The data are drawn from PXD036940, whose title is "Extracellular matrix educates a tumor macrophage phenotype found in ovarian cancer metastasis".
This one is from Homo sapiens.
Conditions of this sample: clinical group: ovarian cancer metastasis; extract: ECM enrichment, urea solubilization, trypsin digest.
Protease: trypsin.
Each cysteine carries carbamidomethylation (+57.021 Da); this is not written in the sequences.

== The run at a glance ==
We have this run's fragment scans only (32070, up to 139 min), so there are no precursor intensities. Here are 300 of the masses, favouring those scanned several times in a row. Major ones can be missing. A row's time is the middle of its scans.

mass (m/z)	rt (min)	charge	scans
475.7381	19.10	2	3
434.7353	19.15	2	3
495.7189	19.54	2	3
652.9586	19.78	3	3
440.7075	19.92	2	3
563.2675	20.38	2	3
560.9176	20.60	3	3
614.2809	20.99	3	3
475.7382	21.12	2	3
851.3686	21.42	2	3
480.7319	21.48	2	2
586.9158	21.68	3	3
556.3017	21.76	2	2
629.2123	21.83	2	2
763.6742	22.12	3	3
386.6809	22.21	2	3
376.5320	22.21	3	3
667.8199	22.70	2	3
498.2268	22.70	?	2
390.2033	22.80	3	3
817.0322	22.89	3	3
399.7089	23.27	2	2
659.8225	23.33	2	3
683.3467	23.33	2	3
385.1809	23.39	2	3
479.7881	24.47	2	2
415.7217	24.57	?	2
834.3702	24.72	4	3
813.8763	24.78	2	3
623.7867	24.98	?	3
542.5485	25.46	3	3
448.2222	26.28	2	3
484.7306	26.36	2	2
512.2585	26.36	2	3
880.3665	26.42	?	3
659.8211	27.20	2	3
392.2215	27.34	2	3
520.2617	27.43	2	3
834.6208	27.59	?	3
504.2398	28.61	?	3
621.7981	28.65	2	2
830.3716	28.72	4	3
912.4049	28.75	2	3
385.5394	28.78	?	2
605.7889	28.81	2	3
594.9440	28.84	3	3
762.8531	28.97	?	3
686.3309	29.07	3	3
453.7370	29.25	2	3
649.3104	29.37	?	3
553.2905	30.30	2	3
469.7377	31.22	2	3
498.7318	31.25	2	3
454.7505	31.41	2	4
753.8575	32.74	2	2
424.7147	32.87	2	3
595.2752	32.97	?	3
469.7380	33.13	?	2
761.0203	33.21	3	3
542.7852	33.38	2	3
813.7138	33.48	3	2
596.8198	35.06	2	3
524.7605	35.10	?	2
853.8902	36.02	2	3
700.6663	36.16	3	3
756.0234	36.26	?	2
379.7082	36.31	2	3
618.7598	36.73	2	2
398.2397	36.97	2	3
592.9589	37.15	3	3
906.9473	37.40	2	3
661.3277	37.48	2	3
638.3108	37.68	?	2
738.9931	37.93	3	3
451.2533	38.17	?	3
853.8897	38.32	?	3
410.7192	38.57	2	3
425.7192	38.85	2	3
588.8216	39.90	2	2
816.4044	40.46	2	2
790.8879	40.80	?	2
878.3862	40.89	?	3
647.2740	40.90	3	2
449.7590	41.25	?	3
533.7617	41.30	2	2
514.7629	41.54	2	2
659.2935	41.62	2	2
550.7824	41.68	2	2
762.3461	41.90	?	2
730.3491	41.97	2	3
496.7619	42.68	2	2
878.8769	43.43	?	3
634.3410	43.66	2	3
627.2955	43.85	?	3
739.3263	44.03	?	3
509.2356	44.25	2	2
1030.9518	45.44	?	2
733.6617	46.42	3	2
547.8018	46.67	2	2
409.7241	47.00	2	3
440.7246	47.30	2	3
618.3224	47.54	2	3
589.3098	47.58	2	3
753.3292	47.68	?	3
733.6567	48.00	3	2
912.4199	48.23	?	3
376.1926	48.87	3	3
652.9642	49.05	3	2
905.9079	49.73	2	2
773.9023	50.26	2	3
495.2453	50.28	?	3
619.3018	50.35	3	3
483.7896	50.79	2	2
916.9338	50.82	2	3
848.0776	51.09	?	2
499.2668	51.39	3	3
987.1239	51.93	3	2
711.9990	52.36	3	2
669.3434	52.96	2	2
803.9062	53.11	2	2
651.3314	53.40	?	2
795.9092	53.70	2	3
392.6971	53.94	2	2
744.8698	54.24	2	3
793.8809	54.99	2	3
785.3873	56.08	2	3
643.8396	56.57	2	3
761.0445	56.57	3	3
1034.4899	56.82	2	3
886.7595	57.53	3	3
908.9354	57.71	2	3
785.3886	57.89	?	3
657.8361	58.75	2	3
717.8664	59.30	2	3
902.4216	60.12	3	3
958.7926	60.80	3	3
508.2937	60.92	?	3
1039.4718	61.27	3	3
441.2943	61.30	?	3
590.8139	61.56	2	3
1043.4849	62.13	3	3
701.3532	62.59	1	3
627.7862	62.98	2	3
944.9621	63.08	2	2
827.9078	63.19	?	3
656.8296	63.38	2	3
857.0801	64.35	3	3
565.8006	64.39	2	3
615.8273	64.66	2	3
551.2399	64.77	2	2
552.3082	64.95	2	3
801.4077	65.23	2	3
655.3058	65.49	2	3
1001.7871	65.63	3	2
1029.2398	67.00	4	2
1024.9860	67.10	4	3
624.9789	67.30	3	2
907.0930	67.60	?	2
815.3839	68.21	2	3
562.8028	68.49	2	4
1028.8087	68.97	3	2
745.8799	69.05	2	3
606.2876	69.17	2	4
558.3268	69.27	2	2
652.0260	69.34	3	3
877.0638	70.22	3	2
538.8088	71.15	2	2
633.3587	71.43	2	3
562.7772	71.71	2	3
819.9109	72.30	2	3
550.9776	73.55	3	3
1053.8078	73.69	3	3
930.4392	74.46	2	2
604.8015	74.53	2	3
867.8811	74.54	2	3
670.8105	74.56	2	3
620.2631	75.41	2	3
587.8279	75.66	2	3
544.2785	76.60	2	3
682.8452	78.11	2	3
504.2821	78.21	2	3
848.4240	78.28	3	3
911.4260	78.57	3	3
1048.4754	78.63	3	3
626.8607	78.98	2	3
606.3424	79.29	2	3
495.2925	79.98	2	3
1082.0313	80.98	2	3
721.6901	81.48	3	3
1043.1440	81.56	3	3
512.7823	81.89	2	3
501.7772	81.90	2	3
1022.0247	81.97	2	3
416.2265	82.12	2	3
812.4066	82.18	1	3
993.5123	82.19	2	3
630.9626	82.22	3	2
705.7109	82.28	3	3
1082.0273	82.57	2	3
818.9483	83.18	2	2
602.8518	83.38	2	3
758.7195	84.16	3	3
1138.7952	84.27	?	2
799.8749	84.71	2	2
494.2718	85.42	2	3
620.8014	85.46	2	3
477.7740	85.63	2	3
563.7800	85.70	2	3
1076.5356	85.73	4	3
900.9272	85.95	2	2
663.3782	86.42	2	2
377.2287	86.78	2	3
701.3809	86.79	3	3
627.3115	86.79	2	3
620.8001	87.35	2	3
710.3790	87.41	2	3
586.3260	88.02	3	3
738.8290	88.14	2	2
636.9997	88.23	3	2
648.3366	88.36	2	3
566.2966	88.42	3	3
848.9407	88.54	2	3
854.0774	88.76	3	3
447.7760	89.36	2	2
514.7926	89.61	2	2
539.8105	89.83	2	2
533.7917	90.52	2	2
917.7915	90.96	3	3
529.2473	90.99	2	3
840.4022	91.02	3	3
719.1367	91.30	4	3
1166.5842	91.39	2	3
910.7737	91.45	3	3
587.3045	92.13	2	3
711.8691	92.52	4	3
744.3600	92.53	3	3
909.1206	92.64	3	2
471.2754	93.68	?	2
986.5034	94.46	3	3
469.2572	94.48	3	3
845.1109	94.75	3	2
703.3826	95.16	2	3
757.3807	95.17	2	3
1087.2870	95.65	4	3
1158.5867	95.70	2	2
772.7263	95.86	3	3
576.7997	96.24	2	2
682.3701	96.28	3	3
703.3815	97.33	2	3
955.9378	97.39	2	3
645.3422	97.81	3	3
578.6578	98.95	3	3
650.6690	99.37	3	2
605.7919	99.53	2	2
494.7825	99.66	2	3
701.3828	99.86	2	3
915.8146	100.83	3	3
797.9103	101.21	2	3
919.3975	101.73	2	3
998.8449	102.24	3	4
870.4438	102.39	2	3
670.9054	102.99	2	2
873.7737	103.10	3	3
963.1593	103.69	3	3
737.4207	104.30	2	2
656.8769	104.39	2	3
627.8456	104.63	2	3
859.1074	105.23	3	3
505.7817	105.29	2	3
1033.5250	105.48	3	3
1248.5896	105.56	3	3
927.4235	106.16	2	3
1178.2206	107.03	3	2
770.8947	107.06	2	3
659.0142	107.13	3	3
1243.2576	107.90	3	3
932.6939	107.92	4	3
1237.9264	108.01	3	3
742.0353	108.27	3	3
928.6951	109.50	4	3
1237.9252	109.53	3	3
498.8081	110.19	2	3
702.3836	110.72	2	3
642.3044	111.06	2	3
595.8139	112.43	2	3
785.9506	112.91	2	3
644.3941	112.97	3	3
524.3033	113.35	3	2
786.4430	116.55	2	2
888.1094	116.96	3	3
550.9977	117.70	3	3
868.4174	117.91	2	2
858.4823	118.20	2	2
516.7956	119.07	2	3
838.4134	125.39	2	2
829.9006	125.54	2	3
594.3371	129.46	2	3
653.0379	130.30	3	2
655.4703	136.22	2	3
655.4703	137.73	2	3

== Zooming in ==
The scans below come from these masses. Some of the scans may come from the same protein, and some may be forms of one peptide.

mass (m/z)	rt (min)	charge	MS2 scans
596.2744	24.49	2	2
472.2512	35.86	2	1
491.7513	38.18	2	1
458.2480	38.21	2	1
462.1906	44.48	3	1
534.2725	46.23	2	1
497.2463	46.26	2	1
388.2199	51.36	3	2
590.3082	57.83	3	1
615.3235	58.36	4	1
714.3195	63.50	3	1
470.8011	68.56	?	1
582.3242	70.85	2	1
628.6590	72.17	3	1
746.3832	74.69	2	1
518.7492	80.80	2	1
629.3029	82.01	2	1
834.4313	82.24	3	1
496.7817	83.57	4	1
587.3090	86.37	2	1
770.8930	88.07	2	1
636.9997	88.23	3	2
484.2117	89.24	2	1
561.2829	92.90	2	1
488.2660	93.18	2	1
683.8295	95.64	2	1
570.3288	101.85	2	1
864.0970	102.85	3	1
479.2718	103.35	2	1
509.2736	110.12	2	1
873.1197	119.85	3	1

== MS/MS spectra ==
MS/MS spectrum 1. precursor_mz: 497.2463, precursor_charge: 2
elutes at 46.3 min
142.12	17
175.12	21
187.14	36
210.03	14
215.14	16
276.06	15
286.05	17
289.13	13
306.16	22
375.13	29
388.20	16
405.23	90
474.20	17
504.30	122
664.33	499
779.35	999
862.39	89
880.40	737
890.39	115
Candidate: LTDCVVMR
Reliability: very high, 99%
Peak labels:
y1 175.12
y2 306.16
y3 405.23
y4 504.30
y5 664.33
y6 779.35
y7 880.40
b2 215.14
y2-NH3 289.13
y3-NH3 388.20
y7-H2O 862.39
a2 187.14
int(DC) 276.06
int(DCV) 375.13
int(DCVV) 474.20

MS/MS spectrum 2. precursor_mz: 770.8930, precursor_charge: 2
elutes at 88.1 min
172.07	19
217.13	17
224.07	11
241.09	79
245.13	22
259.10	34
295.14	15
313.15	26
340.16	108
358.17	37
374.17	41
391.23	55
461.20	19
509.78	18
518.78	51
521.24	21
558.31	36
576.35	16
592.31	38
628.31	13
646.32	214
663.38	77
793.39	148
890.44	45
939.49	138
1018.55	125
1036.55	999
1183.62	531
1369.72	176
Candidate: (carb)-QSVFPFESGKPFK
Reliability: high, 85%
Peak labels:
y3 391.23
y5 576.35
y6 663.38
y8 939.49
y9 1036.55
y9^2 518.78
y10 1183.62
y10^2 592.31
y12 1369.72
b1 172.07
b2 259.10
b3 358.17
y9-H2O^2 509.78
b2-H2O 241.09
b3-H2O 340.16
int(FP-CO) 217.13
int(FP) 245.13
int(PFE) 374.17
int(PFES) 461.20
int(FPFE) 521.24
int(PFESGK) 646.32

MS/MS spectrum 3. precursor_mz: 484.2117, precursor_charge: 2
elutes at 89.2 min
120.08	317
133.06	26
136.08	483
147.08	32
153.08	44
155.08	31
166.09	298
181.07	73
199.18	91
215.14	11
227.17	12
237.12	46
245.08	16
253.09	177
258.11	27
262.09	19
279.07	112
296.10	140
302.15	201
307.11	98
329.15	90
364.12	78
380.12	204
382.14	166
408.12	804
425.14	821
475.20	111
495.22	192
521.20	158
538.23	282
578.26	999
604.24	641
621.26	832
Candidate: (carb)-HDELTYF
Reliability: high, 90%
Peak labels:
y1 166.09
y2 329.15
b1 181.07
b2 296.10
b3 425.14
b4 538.23
b5-H2O 621.26
a1 153.08
int(LT) 215.14
int(DE) 245.08
immonium F 120.08
immonium Y 136.08

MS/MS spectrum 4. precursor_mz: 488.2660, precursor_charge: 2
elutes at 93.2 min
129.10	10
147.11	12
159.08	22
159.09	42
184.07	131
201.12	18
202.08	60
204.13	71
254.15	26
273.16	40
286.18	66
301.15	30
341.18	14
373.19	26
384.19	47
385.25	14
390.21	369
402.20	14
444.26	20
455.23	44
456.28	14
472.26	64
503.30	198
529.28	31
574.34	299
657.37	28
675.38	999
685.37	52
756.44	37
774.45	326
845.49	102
Candidate: NSVTLQWK
Reliability: very high, 98%
Peak labels:
y1 147.11
y4 574.34
y5 675.38
y6 774.45
b2 202.08
b3 301.15
b4 402.20
y1-H2O 129.10
y5-H2O 657.37
y6-H2O 756.44
b2-H2O 184.07
b4-H2O 384.19
a3 273.16
int(VT) 201.12
int(TLQW) 529.28
immonium W 159.09

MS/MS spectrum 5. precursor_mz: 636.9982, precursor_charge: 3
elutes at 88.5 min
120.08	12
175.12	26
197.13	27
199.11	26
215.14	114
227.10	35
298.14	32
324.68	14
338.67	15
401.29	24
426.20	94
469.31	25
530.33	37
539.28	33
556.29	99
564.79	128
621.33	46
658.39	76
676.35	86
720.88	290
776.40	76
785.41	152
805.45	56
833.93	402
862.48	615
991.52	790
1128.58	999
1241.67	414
Candidate: EIPEAQIHEGFQELLR
Reliability: very high, 99%
Peak labels:
y1 175.12
y3 401.29
y4 530.33
y5 658.39
y6 805.45
y7 862.48
y8 991.52
y9 1128.58
y9^2 564.79
y10 1241.67
y10^2 621.33
y12^2 720.88
y13^2 785.41
y14^2 833.93
y14^3 556.29
y13-H2O^2 776.40
a2 215.14
int(PE-CO) 199.11
int(PE) 227.10
int(PEA) 298.14
int(PEAQ) 426.20
int(PEAQI) 539.28
int(PEAQIH) 676.35
immonium F 120.08

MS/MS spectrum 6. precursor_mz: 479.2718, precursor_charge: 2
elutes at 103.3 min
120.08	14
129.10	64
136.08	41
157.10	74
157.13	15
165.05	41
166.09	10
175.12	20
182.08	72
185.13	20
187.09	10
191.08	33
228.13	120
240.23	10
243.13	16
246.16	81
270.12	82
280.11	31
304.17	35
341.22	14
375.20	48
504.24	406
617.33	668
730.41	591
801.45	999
Candidate: (carb)-IALLEEAR
Reliability: high, 90%
Peak labels:
y1 175.12
y2 246.16
y3 375.20
y4 504.24
y5 617.33
y6 730.41
y7 801.45
b1 157.10
b2 228.13
b3 341.22
a1 129.10
int(AL-CO) 157.13
int(AL) 185.13
int(LE) 243.13

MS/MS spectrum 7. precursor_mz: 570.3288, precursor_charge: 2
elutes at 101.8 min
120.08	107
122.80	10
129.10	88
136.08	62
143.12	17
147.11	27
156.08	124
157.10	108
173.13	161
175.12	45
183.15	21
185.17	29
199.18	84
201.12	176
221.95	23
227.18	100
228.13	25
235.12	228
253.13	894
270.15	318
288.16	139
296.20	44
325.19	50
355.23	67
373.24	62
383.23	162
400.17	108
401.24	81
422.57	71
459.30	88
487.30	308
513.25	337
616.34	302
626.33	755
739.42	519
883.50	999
Candidate: LSSLIILM(ox)PH
Reliability: very high, 99%
Peak labels:
y1 156.08
y2 253.13
y3 400.17
y4 513.25
y5 626.33
y6 739.42
b2 201.12
b3 288.16
b4 401.24
y2-H2O 235.12
b3-H2O 270.15
b4-H2O 383.23
a2 173.13
a4 373.24
int(LI-CO) 199.18
int(LI) 227.18
int(IILM(ox)) 487.30

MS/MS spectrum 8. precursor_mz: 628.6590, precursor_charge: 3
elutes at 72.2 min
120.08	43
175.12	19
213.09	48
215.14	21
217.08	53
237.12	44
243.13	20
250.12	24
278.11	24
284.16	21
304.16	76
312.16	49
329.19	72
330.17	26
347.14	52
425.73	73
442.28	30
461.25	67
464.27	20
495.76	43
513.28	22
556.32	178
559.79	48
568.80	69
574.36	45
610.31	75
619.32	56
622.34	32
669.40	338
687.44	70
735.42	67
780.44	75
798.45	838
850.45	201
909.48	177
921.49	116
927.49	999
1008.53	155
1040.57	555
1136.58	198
Candidate: RGIHSAIDASQTPDVVFA
Reliability: very high, 99%
Peak labels:
y2 237.12
b4 464.27
b6 622.34
b7 735.42
b8 850.45
b8^2 425.73
b9 921.49
b9^2 461.25
b10 1008.53
b11 1136.58
b11^2 568.80
b12^2 619.32
b10-H2O^2 495.76
b11-H2O^2 559.79
b12-H2O^2 610.31
int(PDV) 312.16
immonium F 120.08

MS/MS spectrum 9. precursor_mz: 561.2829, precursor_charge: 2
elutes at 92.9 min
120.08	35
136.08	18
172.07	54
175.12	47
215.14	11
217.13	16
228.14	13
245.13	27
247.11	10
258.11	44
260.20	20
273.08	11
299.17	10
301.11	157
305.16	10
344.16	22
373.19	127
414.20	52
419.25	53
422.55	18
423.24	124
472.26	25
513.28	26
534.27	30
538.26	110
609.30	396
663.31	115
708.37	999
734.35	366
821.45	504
Candidate: (carb)-GAEIVADTFR
Reliability: high, 85%
Peak labels:
y1 175.12
y3 423.24
y4 538.26
y5 609.30
y6 708.37
y7 821.45
b2 172.07
b3 301.11
b4 414.20
immonium F 120.08

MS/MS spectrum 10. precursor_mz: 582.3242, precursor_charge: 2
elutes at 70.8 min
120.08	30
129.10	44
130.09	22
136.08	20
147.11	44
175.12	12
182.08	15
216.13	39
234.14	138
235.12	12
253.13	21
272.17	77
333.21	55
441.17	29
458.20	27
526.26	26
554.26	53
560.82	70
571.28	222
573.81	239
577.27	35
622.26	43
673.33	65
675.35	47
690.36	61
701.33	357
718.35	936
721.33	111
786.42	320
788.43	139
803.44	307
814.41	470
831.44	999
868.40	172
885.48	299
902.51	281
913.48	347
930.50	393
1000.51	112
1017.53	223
Candidate: (carb)-REELFIVSK
Reliability: moderate, 80%
Peak labels:
y1 147.11
y2 234.14
y3 333.21
b3 458.20
b4 571.28
b5 718.35
b6 831.44
b7 930.50
b8 1017.53
y1-H2O 129.10
y1-NH3 130.09
y2-H2O 216.13
b3-NH3 441.17
b4-NH3 554.26
b5-NH3 701.33
b6-NH3 814.41
b7-NH3 913.48
b8-NH3 1000.51
a5 690.36
a6 803.44
a7 902.51
prec-NH3^2 573.81
immonium F 120.08

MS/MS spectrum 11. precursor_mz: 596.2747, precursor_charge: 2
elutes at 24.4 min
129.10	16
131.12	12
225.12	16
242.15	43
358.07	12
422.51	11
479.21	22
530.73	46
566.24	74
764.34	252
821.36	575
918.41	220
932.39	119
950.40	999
Candidate: LQEGPTSCSGR
Reliability: very high, 99%
Peak labels:
y4 479.21
y5 566.24
y7 764.34
y8 821.36
y9 950.40
b2 242.15
y9-H2O 932.39
y10-H2O^2 530.73
b2-NH3 225.12

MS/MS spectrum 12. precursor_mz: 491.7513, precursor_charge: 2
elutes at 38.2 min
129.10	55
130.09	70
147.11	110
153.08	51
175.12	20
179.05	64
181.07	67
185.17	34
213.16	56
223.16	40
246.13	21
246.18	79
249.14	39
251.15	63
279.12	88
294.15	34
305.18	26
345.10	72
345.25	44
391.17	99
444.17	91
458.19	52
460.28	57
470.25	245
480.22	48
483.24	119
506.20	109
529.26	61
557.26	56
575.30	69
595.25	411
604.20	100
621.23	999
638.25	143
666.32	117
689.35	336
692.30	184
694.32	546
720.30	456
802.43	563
Candidate: (carb)-HLNDDVVK
Reliability: high, 90%
Peak labels:
y1 147.11
y2 246.18
y3 345.25
y4 460.28
y5 575.30
y6 689.35
y7 802.43
b1 181.07
b2 294.15
b5 638.25
y1-H2O 129.10
y1-NH3 130.09
b3-NH3 391.17
b4-NH3 506.20
b5-NH3 621.23
b6-NH3 720.30
a1 153.08
prec-NH3^2 483.24
int(NDD) 345.10
int(NDDV) 444.17
int(LNDD) 458.19

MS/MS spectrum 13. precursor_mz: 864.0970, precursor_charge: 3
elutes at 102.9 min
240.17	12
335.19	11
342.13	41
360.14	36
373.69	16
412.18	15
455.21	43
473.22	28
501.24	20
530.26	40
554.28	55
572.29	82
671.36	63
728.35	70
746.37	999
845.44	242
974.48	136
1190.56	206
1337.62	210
Candidate: ETELVVVDTPGIFDTEVPNAETSK
Reliability: high, 90%
Peak labels:
y3 335.19
y7 746.37
y7^2 373.69
y8 845.44
y9 974.48
y11 1190.56
y12 1337.62
b3 360.14
b4 473.22
b5 572.29
b6 671.36
y7-H2O 728.35
b3-H2O 342.13
b4-H2O 455.21
b5-H2O 554.28
int(PNAE) 412.18
int(PGIFD) 530.26

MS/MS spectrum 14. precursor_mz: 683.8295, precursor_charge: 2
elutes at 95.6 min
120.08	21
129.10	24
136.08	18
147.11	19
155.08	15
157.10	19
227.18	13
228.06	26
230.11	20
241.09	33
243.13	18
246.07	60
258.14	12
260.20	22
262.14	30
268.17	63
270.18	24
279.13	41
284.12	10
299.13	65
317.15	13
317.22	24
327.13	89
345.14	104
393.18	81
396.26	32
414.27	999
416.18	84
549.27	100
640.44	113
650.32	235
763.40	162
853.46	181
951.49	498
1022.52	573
Candidate: (carb)-DSVASTITGVMDK
Reliability: moderate, 80%
Peak labels:
y1 147.11
y2 262.14
y3 393.18
y5 549.27
y6 650.32
y7 763.40
y9 951.49
y10 1022.52
b2 246.07
b3 345.14
b4 416.18
y1-H2O 129.10
b2-H2O 228.06
b3-H2O 327.13
a3 317.15
int(GV) 157.10
int(SVA) 258.14

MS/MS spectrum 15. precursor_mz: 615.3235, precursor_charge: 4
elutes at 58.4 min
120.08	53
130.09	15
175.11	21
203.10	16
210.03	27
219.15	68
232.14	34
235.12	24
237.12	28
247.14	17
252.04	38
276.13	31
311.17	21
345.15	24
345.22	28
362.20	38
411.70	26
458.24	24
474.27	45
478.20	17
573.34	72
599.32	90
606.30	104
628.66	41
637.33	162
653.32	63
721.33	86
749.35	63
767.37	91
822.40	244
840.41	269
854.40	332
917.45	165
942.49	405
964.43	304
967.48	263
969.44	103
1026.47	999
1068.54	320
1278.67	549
Candidate: VFQSLPHENKPLTLSNYQTNK
Reliability: high, 90%
Peak labels:
y3 362.20
y5 653.32
y6 767.37
y7 854.40
y8 967.48
y9 1068.54
y11 1278.67
y16^2 942.49
y16^3 628.66
b2 247.14
y1-NH3 130.09
y4-NH3^2 237.12
a2 219.15
int(PH) 235.12
int(FQ) 276.13
int(PHEN) 478.20
int(PHENK) 606.30
immonium F 120.08

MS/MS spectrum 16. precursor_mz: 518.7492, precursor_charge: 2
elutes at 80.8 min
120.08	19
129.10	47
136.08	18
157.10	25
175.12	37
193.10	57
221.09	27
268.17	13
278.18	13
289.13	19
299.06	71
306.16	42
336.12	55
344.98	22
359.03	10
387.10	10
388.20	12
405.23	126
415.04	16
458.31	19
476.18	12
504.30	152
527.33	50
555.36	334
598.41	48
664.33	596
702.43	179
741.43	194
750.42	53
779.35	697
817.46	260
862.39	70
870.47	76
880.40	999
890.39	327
Relative to scan 1, this peptide measures about 43.01 Da heavier. The peaks in common include scan 1's y1, y2, y3, y4, y5, y6 and y7.
Candidate: (carb)-LTDCVVMR
Reliability: high, 90%
Peak labels:
y1 175.12
y2 306.16
y3 405.23
y4 504.30
y5 664.33
y6 779.35
y7 880.40
b1 157.10
y2-NH3 289.13
y3-NH3 388.20
a1 129.10
int(TDCV) 476.18

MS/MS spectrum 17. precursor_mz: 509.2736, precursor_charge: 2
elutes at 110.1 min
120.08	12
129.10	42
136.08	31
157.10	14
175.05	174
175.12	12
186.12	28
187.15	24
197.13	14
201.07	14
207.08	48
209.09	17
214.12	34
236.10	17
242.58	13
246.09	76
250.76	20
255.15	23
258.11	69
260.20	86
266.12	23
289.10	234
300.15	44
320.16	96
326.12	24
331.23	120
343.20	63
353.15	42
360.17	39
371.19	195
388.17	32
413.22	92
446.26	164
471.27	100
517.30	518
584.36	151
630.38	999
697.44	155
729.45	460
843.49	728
Candidate: (carb)-MNVLADALK
Reliability: high, 90%
Peak labels:
y2 260.20
y3 331.23
y4 446.26
y5 517.30
y6 630.38
y7 729.45
y8 843.49
b1 175.05
b2 289.10
b3 388.17
y1-H2O 129.10
a3 360.17
int(NV-CO) 186.12
int(NV) 214.12
int(ADA) 258.11
int(LAD) 300.15
int(LADA) 371.19

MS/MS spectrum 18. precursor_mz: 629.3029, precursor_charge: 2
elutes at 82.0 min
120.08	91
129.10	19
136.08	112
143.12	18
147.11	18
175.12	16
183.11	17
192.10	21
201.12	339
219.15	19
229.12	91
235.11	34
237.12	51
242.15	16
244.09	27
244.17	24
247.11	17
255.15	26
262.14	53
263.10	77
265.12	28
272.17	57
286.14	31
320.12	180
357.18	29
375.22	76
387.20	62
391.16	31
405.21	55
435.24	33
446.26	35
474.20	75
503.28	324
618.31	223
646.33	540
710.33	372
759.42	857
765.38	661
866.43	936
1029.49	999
Candidate: DIYTFDGALN(deam)K
Reliability: very high, 99%
Peak labels:
y1 147.11
y2 262.14
y3 375.22
y4 446.26
y5 503.28
y6 618.31
y7 765.38
y8 866.43
y9 1029.49
b2 229.12
y1-H2O 129.10
a2 201.12
int(FD-CO) 235.11
int(YT-CO) 237.12
int(GAL) 242.15
int(DGA) 244.09
int(YT-H2O) 247.11
int(FD) 263.10
int(YT) 265.12
int(FDG) 320.12
int(DGAL) 357.18
int(FDGA) 391.16
immonium F 120.08
immonium Y 136.08

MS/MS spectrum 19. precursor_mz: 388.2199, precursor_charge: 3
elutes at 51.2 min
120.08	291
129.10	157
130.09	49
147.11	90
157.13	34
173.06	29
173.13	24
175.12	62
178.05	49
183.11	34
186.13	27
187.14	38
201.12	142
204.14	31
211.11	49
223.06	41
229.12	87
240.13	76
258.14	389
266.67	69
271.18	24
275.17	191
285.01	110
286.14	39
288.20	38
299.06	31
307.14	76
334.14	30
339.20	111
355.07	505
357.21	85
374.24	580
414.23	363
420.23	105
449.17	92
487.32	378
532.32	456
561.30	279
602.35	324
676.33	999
Candidate: KVEGFDLVQK
Reliability: very high, 99%
Peak labels:
y1 147.11
y2 275.17
y3 374.24
y4 487.32
y5 602.35
b3 357.21
b4 414.23
b5 561.30
b6 676.33
y1-H2O 129.10
y1-NH3 130.09
y2-NH3 258.14
b3-H2O 339.20
int(VE-CO) 201.12
int(VE-H2O) 211.11
int(VE) 229.12
int(VEG) 286.14
int(EGF) 334.14
int(EGFD) 449.17
immonium F 120.08

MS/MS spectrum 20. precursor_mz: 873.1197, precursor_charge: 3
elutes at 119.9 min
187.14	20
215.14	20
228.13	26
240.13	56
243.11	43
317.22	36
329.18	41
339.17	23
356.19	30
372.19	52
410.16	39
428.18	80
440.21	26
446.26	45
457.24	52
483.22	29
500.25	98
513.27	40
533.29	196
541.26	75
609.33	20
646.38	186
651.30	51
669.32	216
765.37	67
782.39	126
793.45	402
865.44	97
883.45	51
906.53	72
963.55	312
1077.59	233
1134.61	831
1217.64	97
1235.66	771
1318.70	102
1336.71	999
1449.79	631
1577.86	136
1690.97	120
Candidate: no peptide assigned

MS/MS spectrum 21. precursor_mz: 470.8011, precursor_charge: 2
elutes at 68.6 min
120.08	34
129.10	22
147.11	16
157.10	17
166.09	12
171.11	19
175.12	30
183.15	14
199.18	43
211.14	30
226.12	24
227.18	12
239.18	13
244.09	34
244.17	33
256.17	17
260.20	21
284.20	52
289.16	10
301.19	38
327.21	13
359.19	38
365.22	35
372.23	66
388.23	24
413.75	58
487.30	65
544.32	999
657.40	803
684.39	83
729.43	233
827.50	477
Candidate: LGIIGVVNR
Reliability: very high, 99%
Peak labels:
y1 175.12
y2 289.16
y3 388.23
y4 487.30
y5 544.32
y6 657.40
y8 827.50
b2 171.11
b3 284.20
int(GV-CO) 129.10
int(GV) 157.10
int(II-CO) 199.18
int(II) 227.18
int(GVV) 256.17

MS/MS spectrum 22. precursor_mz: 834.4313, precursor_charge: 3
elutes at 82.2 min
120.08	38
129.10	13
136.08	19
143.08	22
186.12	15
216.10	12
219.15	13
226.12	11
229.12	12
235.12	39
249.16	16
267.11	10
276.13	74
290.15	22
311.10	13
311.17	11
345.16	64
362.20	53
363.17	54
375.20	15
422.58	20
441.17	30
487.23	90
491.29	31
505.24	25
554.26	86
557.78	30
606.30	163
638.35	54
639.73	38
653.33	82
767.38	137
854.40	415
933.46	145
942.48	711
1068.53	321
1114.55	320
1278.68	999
Relative to scan 15, this peptide measures about 43.01 Da heavier. Shared peaks include that scan's y3, y5, y6, y7, y9, y11 and y16^2. Moved by the same mass: scan 15's b2 to 290.15.
Candidate: (carb)-VFQSLPHENKPLTLSNYQTNK
Reliability: high, 85%
Peak labels:
y3 362.20
y5 653.33
y6 767.38
y7 854.40
y9 1068.53
y11 1278.68
y16^2 942.48
b1 143.08
b2 290.15
b4 505.24
y1-H2O 129.10
y16-H2O^2 933.46
b4-H2O 487.23
int(QS) 216.10
int(PH) 235.12
int(HE) 267.11
int(FQ) 276.13
int(FQS-H2O) 345.16
int(FQS) 363.17
int(PHENK) 606.30
immonium F 120.08
immonium Y 136.08

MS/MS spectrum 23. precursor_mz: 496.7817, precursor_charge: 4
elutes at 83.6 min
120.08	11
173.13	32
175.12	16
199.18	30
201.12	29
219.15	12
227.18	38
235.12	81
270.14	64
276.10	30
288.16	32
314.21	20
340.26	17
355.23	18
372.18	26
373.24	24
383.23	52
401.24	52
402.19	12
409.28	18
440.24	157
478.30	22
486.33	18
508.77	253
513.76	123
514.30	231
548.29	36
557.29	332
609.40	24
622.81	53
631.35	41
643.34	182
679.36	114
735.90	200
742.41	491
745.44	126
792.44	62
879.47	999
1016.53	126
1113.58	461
Against scan 7, the neutral mass is about 844.45 Da heavier. Shared peaks include scan 7's b2, b3 and b4.
Candidate: LSSLIILMPHHVEPLER
Reliability: very high, 99%
Peak labels:
y1 175.12
y4 514.30
y5 643.34
y6 742.41
y7 879.47
y7^2 440.24
y8 1016.53
y8^2 508.77
y9 1113.58
y9^2 557.29
y10^2 622.81
y11^2 679.36
y13^2 792.44
b2 201.12
b3 288.16
b4 401.24
y9-H2O^2 548.29
b3-H2O 270.14
b4-H2O 383.23
b6-H2O 609.40
a2 173.13
a4 373.24
int(LI-CO) 199.18
int(LI) 227.18
int(PH) 235.12
int(SLI) 314.21
int(LII) 340.26
int(PHH) 372.18

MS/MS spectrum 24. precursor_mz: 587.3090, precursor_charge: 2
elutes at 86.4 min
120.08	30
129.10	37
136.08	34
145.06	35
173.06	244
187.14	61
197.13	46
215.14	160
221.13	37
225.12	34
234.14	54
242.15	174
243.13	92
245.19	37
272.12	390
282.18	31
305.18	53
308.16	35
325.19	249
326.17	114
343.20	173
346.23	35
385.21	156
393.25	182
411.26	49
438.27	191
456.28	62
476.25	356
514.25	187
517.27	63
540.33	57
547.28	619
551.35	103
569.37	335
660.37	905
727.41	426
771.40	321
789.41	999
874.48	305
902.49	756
Candidate: (carb)-LDIEDREIK
Reliability: very low, 25%
Peak labels:
y5 660.37
y6 789.41
y7 902.49
b2 272.12
b3 385.21
b4 514.25
y6-H2O 771.40
a1 129.10
int(IE-CO) 215.14
int(IE-H2O) 225.12
int(IE) 243.13

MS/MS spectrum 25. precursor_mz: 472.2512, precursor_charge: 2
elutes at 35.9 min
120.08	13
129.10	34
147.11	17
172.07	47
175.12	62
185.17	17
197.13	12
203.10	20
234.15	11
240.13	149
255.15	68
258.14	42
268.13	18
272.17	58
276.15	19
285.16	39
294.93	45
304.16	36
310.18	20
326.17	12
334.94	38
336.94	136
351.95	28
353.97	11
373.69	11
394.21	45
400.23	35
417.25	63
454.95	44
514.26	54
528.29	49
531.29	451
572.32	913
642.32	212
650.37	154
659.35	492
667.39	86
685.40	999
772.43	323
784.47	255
Candidate: GNLQNLER
Reliability: very high, 99%
Peak labels:
y1 175.12
y2 304.16
y3 417.25
y4 531.29
y5 659.35
y6 772.43
b2 172.07
b3 285.16
y4-NH3 514.26
y5-NH3 642.32
b3-NH3 268.13

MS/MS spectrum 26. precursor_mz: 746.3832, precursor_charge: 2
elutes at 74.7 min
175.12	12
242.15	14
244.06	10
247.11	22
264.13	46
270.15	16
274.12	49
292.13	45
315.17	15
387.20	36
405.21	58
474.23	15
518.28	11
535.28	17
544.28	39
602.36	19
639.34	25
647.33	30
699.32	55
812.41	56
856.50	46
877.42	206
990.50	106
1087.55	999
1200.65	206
Candidate: QYLPLTEEELEK
Reliability: very high, 99%
Peak labels:
y4 518.28
y5 647.33
y7 877.42
y8 990.50
y9 1087.55
y9^2 544.28
y10 1200.65
b2 292.13
b3 405.21
y9-H2O^2 535.28
b2-H2O 274.12
b3-H2O 387.20
a2 264.13
int(PLTEEE) 699.32

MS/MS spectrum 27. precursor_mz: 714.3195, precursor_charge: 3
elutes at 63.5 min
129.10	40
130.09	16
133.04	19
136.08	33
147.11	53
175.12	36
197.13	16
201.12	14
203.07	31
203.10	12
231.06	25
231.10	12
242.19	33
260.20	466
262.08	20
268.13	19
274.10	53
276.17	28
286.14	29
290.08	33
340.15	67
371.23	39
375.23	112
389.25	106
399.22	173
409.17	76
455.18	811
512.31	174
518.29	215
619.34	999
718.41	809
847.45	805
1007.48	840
Candidate: SDAVSHTGN(deam)YTCEVTELTR
Reliability: high, 90%
Peak labels:
y1 175.12
y2 276.17
y3 389.25
y4 518.29
y5 619.34
y6 718.41
y7 847.45
y8 1007.48
b2 203.07
b3 274.10
int(VT) 201.12
int(TE-CO) 203.10
int(TE) 231.10
int(TC) 262.08
int(DAV) 286.14
int(CE) 290.08
immonium C(cam) 133.04
immonium Y 136.08

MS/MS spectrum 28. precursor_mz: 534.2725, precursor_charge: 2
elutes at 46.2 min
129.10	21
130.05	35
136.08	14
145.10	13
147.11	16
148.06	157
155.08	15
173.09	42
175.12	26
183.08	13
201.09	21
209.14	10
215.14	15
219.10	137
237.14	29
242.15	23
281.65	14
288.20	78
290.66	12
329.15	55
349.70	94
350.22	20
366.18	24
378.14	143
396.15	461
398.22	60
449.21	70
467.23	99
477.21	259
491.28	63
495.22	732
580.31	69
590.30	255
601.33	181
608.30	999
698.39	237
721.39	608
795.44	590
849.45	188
Candidate: EEHVIIQAE
Reliability: very high, 99%
Peak labels:
y1 148.06
y2 219.10
b3 396.15
b4 495.22
b5 608.30
b6 721.39
b7 849.45
y1-H2O 130.05
y2-H2O 201.09
y3-H2O 329.15
b3-H2O 378.14
b4-H2O 477.21
b5-H2O 590.30
a4 467.23
a5 580.31
int(HV-CO) 209.14
int(HV) 237.14
int(IQ) 242.15
int(HVI) 350.22
int(EHV) 366.18

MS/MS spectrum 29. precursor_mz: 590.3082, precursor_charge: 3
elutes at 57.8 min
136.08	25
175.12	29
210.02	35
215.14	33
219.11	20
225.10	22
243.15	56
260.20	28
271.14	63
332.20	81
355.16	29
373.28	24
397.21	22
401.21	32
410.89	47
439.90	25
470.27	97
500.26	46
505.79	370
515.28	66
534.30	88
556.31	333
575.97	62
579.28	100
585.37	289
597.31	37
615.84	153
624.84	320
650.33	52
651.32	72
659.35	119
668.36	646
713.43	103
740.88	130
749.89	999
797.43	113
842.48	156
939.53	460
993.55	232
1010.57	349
Candidate: (carb)-GGIYSHTPVSLGRPER
Reliability: very low, 35%
Peak labels:
y1 175.12
y3 401.21
y9 1010.57
y9^2 505.79
y10^2 556.31
y11^2 624.84
y12^2 668.36
y13^2 749.89
y13^3 500.26
b3 271.14
y5-NH3 597.31
y7-NH3 797.43
y9-NH3 993.55
y11-H2O^2 615.84
y12-H2O^2 659.35
y13-H2O^2 740.88
a3 243.15
int(SH) 225.10
immonium Y 136.08

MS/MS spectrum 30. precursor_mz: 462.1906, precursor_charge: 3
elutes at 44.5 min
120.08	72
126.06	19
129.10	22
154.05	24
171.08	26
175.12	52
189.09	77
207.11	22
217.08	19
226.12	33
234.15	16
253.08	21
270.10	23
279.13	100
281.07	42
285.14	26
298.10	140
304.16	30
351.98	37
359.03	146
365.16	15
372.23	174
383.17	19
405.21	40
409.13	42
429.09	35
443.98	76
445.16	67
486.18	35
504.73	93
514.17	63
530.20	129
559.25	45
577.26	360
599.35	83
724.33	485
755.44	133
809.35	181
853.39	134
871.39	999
Candidate: SECHFFN(deam)GTER
Reliability: very high, 98%
Peak labels:
y1 175.12
y2 304.16
y3 405.21
y5 577.26
y6 724.33
y7 871.39
y8^2 504.73
b2 217.08
b4 514.17
y5-H2O 559.25
y7-H2O 853.39
a2 189.09
a4 486.18
int(CH-CO) 270.10
int(HF) 285.14
int(CH) 298.10
int(CHF) 445.16
immonium F 120.08

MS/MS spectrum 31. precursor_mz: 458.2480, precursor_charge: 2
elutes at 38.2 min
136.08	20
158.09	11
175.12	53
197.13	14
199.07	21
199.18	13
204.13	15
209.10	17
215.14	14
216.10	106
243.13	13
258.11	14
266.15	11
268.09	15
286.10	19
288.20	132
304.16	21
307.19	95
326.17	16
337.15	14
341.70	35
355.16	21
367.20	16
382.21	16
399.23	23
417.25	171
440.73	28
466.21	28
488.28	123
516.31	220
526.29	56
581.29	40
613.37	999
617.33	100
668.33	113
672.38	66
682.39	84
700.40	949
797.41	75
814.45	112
Candidate: TNSPVELR
Reliability: very high, 99%
Peak labels:
y1 175.12
y2 288.20
y3 417.25
y4 516.31
y5 613.37
y5^2 307.19
y6 700.40
y7 814.45
b2 216.10
y1-NH3 158.09
y3-H2O 399.23
y6-H2O 682.39
y6-H2O^2 341.70
y7-NH3 797.41
b2-NH3 199.07
b3-NH3 286.10
int(PV) 197.13
int(EL-CO) 215.14
int(EL) 243.13
int(PVE) 326.17

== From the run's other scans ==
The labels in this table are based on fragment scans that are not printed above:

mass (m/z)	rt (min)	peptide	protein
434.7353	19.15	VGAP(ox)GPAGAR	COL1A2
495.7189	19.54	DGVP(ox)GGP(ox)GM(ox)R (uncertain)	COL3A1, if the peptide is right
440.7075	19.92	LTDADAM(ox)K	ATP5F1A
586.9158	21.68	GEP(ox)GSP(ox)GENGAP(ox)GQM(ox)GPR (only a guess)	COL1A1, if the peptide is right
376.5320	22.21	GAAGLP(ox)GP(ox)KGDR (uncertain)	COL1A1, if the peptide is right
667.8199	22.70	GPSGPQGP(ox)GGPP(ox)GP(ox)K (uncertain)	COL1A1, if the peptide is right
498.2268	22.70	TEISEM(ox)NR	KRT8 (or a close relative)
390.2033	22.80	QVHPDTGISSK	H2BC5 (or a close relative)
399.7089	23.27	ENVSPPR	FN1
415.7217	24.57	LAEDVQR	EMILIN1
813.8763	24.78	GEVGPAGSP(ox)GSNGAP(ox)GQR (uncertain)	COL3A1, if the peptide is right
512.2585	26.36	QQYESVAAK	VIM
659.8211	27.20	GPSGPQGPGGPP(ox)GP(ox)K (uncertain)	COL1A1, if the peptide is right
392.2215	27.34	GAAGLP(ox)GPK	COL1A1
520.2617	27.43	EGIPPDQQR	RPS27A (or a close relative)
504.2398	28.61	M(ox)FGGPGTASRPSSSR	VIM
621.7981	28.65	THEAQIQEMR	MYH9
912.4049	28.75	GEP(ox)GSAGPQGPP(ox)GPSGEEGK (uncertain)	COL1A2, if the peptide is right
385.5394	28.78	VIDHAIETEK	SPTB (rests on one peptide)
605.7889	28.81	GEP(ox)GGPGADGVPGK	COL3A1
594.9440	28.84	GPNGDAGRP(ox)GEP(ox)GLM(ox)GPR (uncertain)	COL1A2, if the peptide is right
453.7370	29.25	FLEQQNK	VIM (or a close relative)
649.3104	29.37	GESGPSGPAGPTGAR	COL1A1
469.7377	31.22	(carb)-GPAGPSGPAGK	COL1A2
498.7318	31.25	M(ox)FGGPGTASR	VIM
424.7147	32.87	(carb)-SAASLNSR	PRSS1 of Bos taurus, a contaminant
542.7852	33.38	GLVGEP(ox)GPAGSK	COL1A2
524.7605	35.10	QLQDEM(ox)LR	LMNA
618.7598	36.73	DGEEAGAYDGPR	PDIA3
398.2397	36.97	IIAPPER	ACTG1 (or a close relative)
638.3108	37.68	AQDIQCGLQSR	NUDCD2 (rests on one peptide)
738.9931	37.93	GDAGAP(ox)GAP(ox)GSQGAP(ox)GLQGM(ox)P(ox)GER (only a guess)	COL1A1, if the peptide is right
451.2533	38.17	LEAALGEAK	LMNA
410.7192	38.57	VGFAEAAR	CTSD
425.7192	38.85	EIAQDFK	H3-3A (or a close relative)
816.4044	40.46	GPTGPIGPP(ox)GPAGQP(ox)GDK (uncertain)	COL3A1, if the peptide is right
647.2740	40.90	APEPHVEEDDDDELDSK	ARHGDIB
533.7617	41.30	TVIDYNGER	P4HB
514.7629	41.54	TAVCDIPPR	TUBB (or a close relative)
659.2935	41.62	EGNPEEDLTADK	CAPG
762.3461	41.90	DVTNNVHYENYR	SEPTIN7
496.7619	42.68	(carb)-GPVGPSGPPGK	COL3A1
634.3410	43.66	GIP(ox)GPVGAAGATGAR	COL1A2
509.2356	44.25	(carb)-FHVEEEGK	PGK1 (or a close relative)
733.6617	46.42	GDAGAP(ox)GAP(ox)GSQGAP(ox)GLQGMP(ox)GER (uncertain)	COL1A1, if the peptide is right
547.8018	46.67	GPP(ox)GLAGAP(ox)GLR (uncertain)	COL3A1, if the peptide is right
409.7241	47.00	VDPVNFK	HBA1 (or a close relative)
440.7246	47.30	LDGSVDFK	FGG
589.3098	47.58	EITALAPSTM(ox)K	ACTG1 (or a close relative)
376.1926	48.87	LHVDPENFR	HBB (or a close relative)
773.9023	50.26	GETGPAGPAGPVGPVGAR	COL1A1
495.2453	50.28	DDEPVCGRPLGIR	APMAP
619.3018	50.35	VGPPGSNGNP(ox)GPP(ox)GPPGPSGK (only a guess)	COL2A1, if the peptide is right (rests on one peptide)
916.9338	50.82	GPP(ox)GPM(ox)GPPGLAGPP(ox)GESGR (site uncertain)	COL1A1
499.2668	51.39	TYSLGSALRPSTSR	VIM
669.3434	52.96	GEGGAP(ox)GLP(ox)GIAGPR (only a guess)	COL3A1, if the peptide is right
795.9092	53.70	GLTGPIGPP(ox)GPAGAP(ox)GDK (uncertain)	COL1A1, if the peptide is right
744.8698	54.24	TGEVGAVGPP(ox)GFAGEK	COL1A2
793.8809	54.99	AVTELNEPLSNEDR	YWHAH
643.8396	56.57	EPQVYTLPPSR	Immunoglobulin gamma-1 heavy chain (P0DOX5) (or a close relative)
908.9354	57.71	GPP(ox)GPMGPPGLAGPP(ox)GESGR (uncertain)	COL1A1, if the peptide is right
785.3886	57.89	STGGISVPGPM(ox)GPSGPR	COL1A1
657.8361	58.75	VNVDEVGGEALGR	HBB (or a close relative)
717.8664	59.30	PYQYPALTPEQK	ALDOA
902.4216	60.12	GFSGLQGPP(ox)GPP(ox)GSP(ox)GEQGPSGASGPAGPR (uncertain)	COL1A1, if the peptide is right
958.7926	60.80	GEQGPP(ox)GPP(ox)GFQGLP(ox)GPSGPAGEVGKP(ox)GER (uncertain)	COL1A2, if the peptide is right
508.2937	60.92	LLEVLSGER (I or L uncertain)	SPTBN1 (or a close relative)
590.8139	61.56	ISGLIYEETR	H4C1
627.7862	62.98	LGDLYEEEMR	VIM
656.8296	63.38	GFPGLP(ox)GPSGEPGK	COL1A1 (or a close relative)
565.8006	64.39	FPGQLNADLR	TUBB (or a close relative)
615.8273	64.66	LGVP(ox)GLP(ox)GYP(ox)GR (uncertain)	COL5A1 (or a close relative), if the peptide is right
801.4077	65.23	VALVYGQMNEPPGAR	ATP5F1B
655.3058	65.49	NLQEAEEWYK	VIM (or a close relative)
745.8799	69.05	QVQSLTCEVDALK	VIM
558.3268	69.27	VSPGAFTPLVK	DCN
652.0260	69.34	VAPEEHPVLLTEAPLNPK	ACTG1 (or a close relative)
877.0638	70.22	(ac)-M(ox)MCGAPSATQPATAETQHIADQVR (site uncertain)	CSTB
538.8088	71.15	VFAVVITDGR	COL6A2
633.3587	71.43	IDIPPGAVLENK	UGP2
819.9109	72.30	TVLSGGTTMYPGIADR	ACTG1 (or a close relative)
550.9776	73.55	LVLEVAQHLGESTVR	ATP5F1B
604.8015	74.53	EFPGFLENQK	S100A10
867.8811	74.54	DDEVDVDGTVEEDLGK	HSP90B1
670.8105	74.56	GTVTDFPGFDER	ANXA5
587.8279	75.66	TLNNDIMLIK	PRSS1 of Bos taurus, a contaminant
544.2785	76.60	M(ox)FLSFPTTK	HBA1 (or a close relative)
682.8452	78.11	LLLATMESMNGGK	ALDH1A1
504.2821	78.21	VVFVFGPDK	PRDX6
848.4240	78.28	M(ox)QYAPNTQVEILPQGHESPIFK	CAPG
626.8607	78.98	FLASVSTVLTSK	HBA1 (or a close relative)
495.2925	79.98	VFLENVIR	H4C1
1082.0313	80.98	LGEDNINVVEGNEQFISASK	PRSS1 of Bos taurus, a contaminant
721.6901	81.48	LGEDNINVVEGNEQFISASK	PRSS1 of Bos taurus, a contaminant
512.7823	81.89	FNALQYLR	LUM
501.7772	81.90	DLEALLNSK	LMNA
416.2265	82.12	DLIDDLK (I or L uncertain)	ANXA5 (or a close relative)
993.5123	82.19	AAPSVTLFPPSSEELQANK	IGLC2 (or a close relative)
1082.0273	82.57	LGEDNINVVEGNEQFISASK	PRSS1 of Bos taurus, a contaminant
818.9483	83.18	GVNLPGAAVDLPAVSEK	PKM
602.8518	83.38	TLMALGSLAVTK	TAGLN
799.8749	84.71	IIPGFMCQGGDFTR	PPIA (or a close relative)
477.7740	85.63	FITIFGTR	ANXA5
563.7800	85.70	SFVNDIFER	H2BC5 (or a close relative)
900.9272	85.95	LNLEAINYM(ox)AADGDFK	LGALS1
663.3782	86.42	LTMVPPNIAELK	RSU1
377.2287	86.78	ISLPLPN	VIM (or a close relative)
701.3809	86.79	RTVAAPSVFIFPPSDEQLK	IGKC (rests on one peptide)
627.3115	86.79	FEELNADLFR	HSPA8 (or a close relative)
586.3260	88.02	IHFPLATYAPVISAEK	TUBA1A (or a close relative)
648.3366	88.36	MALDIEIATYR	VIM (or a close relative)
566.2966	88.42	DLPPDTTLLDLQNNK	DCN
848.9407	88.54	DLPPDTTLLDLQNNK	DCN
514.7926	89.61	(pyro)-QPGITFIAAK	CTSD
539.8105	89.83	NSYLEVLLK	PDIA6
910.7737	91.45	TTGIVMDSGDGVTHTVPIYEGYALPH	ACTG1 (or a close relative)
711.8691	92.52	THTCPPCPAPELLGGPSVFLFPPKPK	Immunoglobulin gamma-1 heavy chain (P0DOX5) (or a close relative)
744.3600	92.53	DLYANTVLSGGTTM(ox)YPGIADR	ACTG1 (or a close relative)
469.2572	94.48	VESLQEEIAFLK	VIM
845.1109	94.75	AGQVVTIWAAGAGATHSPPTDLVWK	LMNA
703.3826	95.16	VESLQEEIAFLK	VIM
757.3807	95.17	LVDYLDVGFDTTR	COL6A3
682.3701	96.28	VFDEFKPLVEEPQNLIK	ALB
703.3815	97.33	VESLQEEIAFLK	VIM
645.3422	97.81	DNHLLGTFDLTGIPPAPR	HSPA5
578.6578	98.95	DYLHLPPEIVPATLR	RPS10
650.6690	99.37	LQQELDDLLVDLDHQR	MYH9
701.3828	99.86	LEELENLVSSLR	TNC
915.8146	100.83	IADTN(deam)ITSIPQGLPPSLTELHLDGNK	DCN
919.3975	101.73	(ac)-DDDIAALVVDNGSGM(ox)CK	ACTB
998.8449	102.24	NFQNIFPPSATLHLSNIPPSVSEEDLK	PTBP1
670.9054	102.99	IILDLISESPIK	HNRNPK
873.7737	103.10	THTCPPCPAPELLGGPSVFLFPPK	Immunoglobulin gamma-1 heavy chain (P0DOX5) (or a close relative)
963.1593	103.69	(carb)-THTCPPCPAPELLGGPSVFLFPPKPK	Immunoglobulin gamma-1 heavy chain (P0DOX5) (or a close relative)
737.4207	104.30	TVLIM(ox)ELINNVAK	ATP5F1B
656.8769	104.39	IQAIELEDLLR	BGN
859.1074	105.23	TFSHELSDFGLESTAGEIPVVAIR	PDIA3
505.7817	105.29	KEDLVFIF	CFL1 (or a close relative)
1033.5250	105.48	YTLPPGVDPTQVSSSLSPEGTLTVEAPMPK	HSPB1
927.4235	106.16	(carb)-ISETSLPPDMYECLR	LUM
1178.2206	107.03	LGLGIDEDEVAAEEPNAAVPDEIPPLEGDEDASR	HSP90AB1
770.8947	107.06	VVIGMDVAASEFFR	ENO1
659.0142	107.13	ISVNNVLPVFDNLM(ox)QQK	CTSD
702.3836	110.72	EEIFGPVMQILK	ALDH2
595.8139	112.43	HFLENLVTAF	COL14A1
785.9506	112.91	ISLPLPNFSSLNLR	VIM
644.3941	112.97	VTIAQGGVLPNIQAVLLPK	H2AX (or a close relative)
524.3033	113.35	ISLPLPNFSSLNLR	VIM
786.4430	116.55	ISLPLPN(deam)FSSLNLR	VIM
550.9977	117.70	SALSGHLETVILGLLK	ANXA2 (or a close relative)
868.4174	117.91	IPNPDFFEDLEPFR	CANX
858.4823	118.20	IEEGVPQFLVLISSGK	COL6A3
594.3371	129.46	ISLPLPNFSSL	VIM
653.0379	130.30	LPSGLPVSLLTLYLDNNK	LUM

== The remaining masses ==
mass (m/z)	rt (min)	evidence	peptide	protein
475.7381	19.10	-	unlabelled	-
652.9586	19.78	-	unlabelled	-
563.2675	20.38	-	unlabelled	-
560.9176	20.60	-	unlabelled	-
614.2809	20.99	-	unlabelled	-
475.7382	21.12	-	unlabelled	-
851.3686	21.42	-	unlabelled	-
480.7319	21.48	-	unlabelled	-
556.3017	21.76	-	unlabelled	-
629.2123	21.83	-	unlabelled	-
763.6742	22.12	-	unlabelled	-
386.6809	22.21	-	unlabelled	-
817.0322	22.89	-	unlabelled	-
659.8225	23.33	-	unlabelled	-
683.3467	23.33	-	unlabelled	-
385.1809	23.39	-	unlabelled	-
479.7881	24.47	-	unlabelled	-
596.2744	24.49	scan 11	LQEGPTSCSGR	CD163
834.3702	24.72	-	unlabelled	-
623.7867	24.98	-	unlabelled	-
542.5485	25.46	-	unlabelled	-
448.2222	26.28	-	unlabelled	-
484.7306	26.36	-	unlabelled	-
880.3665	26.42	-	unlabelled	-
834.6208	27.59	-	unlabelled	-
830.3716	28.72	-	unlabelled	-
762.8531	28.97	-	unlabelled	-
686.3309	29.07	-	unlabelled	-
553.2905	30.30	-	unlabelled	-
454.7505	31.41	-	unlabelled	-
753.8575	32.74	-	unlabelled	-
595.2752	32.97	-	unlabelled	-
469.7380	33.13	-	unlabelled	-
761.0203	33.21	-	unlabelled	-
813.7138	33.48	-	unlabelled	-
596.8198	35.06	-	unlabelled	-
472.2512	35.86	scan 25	GNLQNLER	ATP6V1C1
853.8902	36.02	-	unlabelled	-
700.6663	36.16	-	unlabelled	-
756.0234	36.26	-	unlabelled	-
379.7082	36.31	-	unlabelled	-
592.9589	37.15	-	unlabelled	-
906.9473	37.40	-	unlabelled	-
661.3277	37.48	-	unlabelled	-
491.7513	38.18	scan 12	(carb)-HLNDDVVK	CAV1
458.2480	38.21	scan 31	TNSPVELR	HLA-DRA
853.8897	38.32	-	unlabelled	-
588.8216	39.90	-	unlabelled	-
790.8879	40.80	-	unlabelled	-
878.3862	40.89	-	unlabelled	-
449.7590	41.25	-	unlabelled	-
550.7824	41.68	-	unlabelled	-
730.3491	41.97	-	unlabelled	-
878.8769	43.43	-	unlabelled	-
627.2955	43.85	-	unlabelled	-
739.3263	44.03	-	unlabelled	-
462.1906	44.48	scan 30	SECHFFN(deam)GTER	HLA-DRB3
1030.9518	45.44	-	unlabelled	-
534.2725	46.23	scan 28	EEHVIIQAE	HLA-DRA
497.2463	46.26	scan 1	LTDCVVMR	HNRNPA2B1 (or a close relative)
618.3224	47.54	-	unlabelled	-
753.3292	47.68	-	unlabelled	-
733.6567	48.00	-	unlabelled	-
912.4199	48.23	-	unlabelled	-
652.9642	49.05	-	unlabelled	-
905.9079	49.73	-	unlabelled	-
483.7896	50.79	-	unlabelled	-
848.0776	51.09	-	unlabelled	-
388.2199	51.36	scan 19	KVEGFDLVQK	PLIN2
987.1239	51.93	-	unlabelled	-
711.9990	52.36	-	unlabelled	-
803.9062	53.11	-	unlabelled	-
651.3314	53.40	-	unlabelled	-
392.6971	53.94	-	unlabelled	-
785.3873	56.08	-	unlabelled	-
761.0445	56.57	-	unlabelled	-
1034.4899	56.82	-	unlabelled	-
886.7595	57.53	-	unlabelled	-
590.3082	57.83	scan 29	(carb)-GGIYSHTPVSLGRPER (only a guess)	TINAGL1, if the peptide is right
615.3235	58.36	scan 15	VFQSLPHENKPLTLSNYQTNK	CSTB
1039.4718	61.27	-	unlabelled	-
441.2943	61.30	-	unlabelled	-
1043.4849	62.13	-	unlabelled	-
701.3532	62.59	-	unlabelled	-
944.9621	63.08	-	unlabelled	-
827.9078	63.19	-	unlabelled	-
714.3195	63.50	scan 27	SDAVSHTGN(deam)YTCEVTELTR	CD47
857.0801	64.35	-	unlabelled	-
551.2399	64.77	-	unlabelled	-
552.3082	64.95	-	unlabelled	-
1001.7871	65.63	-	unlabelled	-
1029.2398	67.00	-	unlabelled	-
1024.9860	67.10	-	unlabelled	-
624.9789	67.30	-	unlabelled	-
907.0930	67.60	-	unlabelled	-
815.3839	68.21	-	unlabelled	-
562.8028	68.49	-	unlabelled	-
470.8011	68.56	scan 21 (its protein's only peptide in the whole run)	LGIIGVVNR	DNM1L (rests on one peptide)
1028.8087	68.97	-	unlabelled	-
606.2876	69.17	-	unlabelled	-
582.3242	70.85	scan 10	(carb)-REELFIVSK (uncertain)	AKR1B1, if the peptide is right
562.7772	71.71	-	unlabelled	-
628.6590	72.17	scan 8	RGIHSAIDASQTPDVVFA	AK2
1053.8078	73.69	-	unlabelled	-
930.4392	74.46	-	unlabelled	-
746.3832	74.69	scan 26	QYLPLTEEELEK	PLIN2
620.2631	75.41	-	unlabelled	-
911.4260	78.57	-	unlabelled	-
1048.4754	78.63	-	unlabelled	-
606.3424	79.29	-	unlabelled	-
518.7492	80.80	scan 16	(carb)-LTDCVVMR	HNRNPA2B1 (or a close relative)
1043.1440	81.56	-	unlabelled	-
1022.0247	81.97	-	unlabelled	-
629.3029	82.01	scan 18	DIYTFDGALN(deam)K	CD47
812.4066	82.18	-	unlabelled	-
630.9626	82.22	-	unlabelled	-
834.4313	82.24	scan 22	(carb)-VFQSLPHENKPLTLSNYQTNK	CSTB
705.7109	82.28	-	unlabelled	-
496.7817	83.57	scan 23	LSSLIILMPHHVEPLER	SERPINH1
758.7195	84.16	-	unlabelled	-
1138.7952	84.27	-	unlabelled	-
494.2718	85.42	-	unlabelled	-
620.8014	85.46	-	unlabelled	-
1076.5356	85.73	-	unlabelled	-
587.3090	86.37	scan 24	(carb)-LDIEDREIK (only a guess)	TTN, if the peptide is right
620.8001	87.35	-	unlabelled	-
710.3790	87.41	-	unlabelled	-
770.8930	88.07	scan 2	(carb)-QSVFPFESGKPFK	LGALS3
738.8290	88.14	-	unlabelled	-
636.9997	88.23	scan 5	EIPEAQIHEGFQELLR	SERPINA1
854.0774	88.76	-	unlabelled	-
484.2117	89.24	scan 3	(carb)-HDELTYF	CSTB
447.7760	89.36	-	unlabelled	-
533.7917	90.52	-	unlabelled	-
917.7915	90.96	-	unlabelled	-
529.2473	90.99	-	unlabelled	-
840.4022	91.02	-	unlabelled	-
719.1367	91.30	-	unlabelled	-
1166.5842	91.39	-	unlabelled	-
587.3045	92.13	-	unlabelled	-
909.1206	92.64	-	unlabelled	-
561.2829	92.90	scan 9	(carb)-GAEIVADTFR	DDAH2
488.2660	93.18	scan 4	NSVTLQWK	TTN
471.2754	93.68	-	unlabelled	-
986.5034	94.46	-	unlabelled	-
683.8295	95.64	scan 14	(carb)-DSVASTITGVMDK (uncertain)	PLIN2, if the peptide is right
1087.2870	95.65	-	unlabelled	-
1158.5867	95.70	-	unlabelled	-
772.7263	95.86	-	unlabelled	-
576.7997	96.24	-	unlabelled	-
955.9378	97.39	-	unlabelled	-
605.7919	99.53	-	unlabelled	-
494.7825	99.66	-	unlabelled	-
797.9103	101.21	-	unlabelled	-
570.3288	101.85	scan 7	LSSLIILM(ox)PH	SERPINH1
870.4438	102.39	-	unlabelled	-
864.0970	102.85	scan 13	ETELVVVDTPGIFDTEVPNAETSK	GIMAP4
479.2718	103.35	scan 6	(carb)-IALLEEAR	EZR (or a close relative)
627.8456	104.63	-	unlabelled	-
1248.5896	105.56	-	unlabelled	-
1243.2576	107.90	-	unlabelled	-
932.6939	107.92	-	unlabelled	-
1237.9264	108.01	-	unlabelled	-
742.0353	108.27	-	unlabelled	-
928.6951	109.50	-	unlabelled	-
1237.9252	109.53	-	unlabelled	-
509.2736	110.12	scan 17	(carb)-MNVLADALK	RPS15A
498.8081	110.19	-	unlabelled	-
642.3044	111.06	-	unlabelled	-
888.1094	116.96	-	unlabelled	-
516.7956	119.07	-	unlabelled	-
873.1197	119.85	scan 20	unlabelled	-
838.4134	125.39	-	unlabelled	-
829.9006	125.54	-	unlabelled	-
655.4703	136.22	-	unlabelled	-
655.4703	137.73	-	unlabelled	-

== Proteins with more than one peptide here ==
- Scans 3, 15 and 22: 2 peptides of Cystatin-B (CSTB, P04080). These scans cover residues 69-89 and 92-98 of its 98 residues.
- Scans 7 and 23: 2 peptides of Serpin H1 (SERPINH1, P50454). These scans cover residues 264-280 of its 418 residues.
- Scans 18 and 27: 2 peptides of Leukocyte surface antigen CD47 (CD47, Q08722). These scans cover residues 64-74 and 103-121 of its 323 residues.
- Scans 19 and 26: 2 peptides of Perilipin-2 (PLIN2, Q99541). These scans cover residues 189-200 and 204-213 of its 437 residues. Scan 14 may belong here too.
- Scans 28 and 31: 2 peptides of HLA class II histocompatibility antigen, DR alpha chain (HLA-DRA, P01903). These scans cover residues 28-36 and 118-125 of its 254 residues.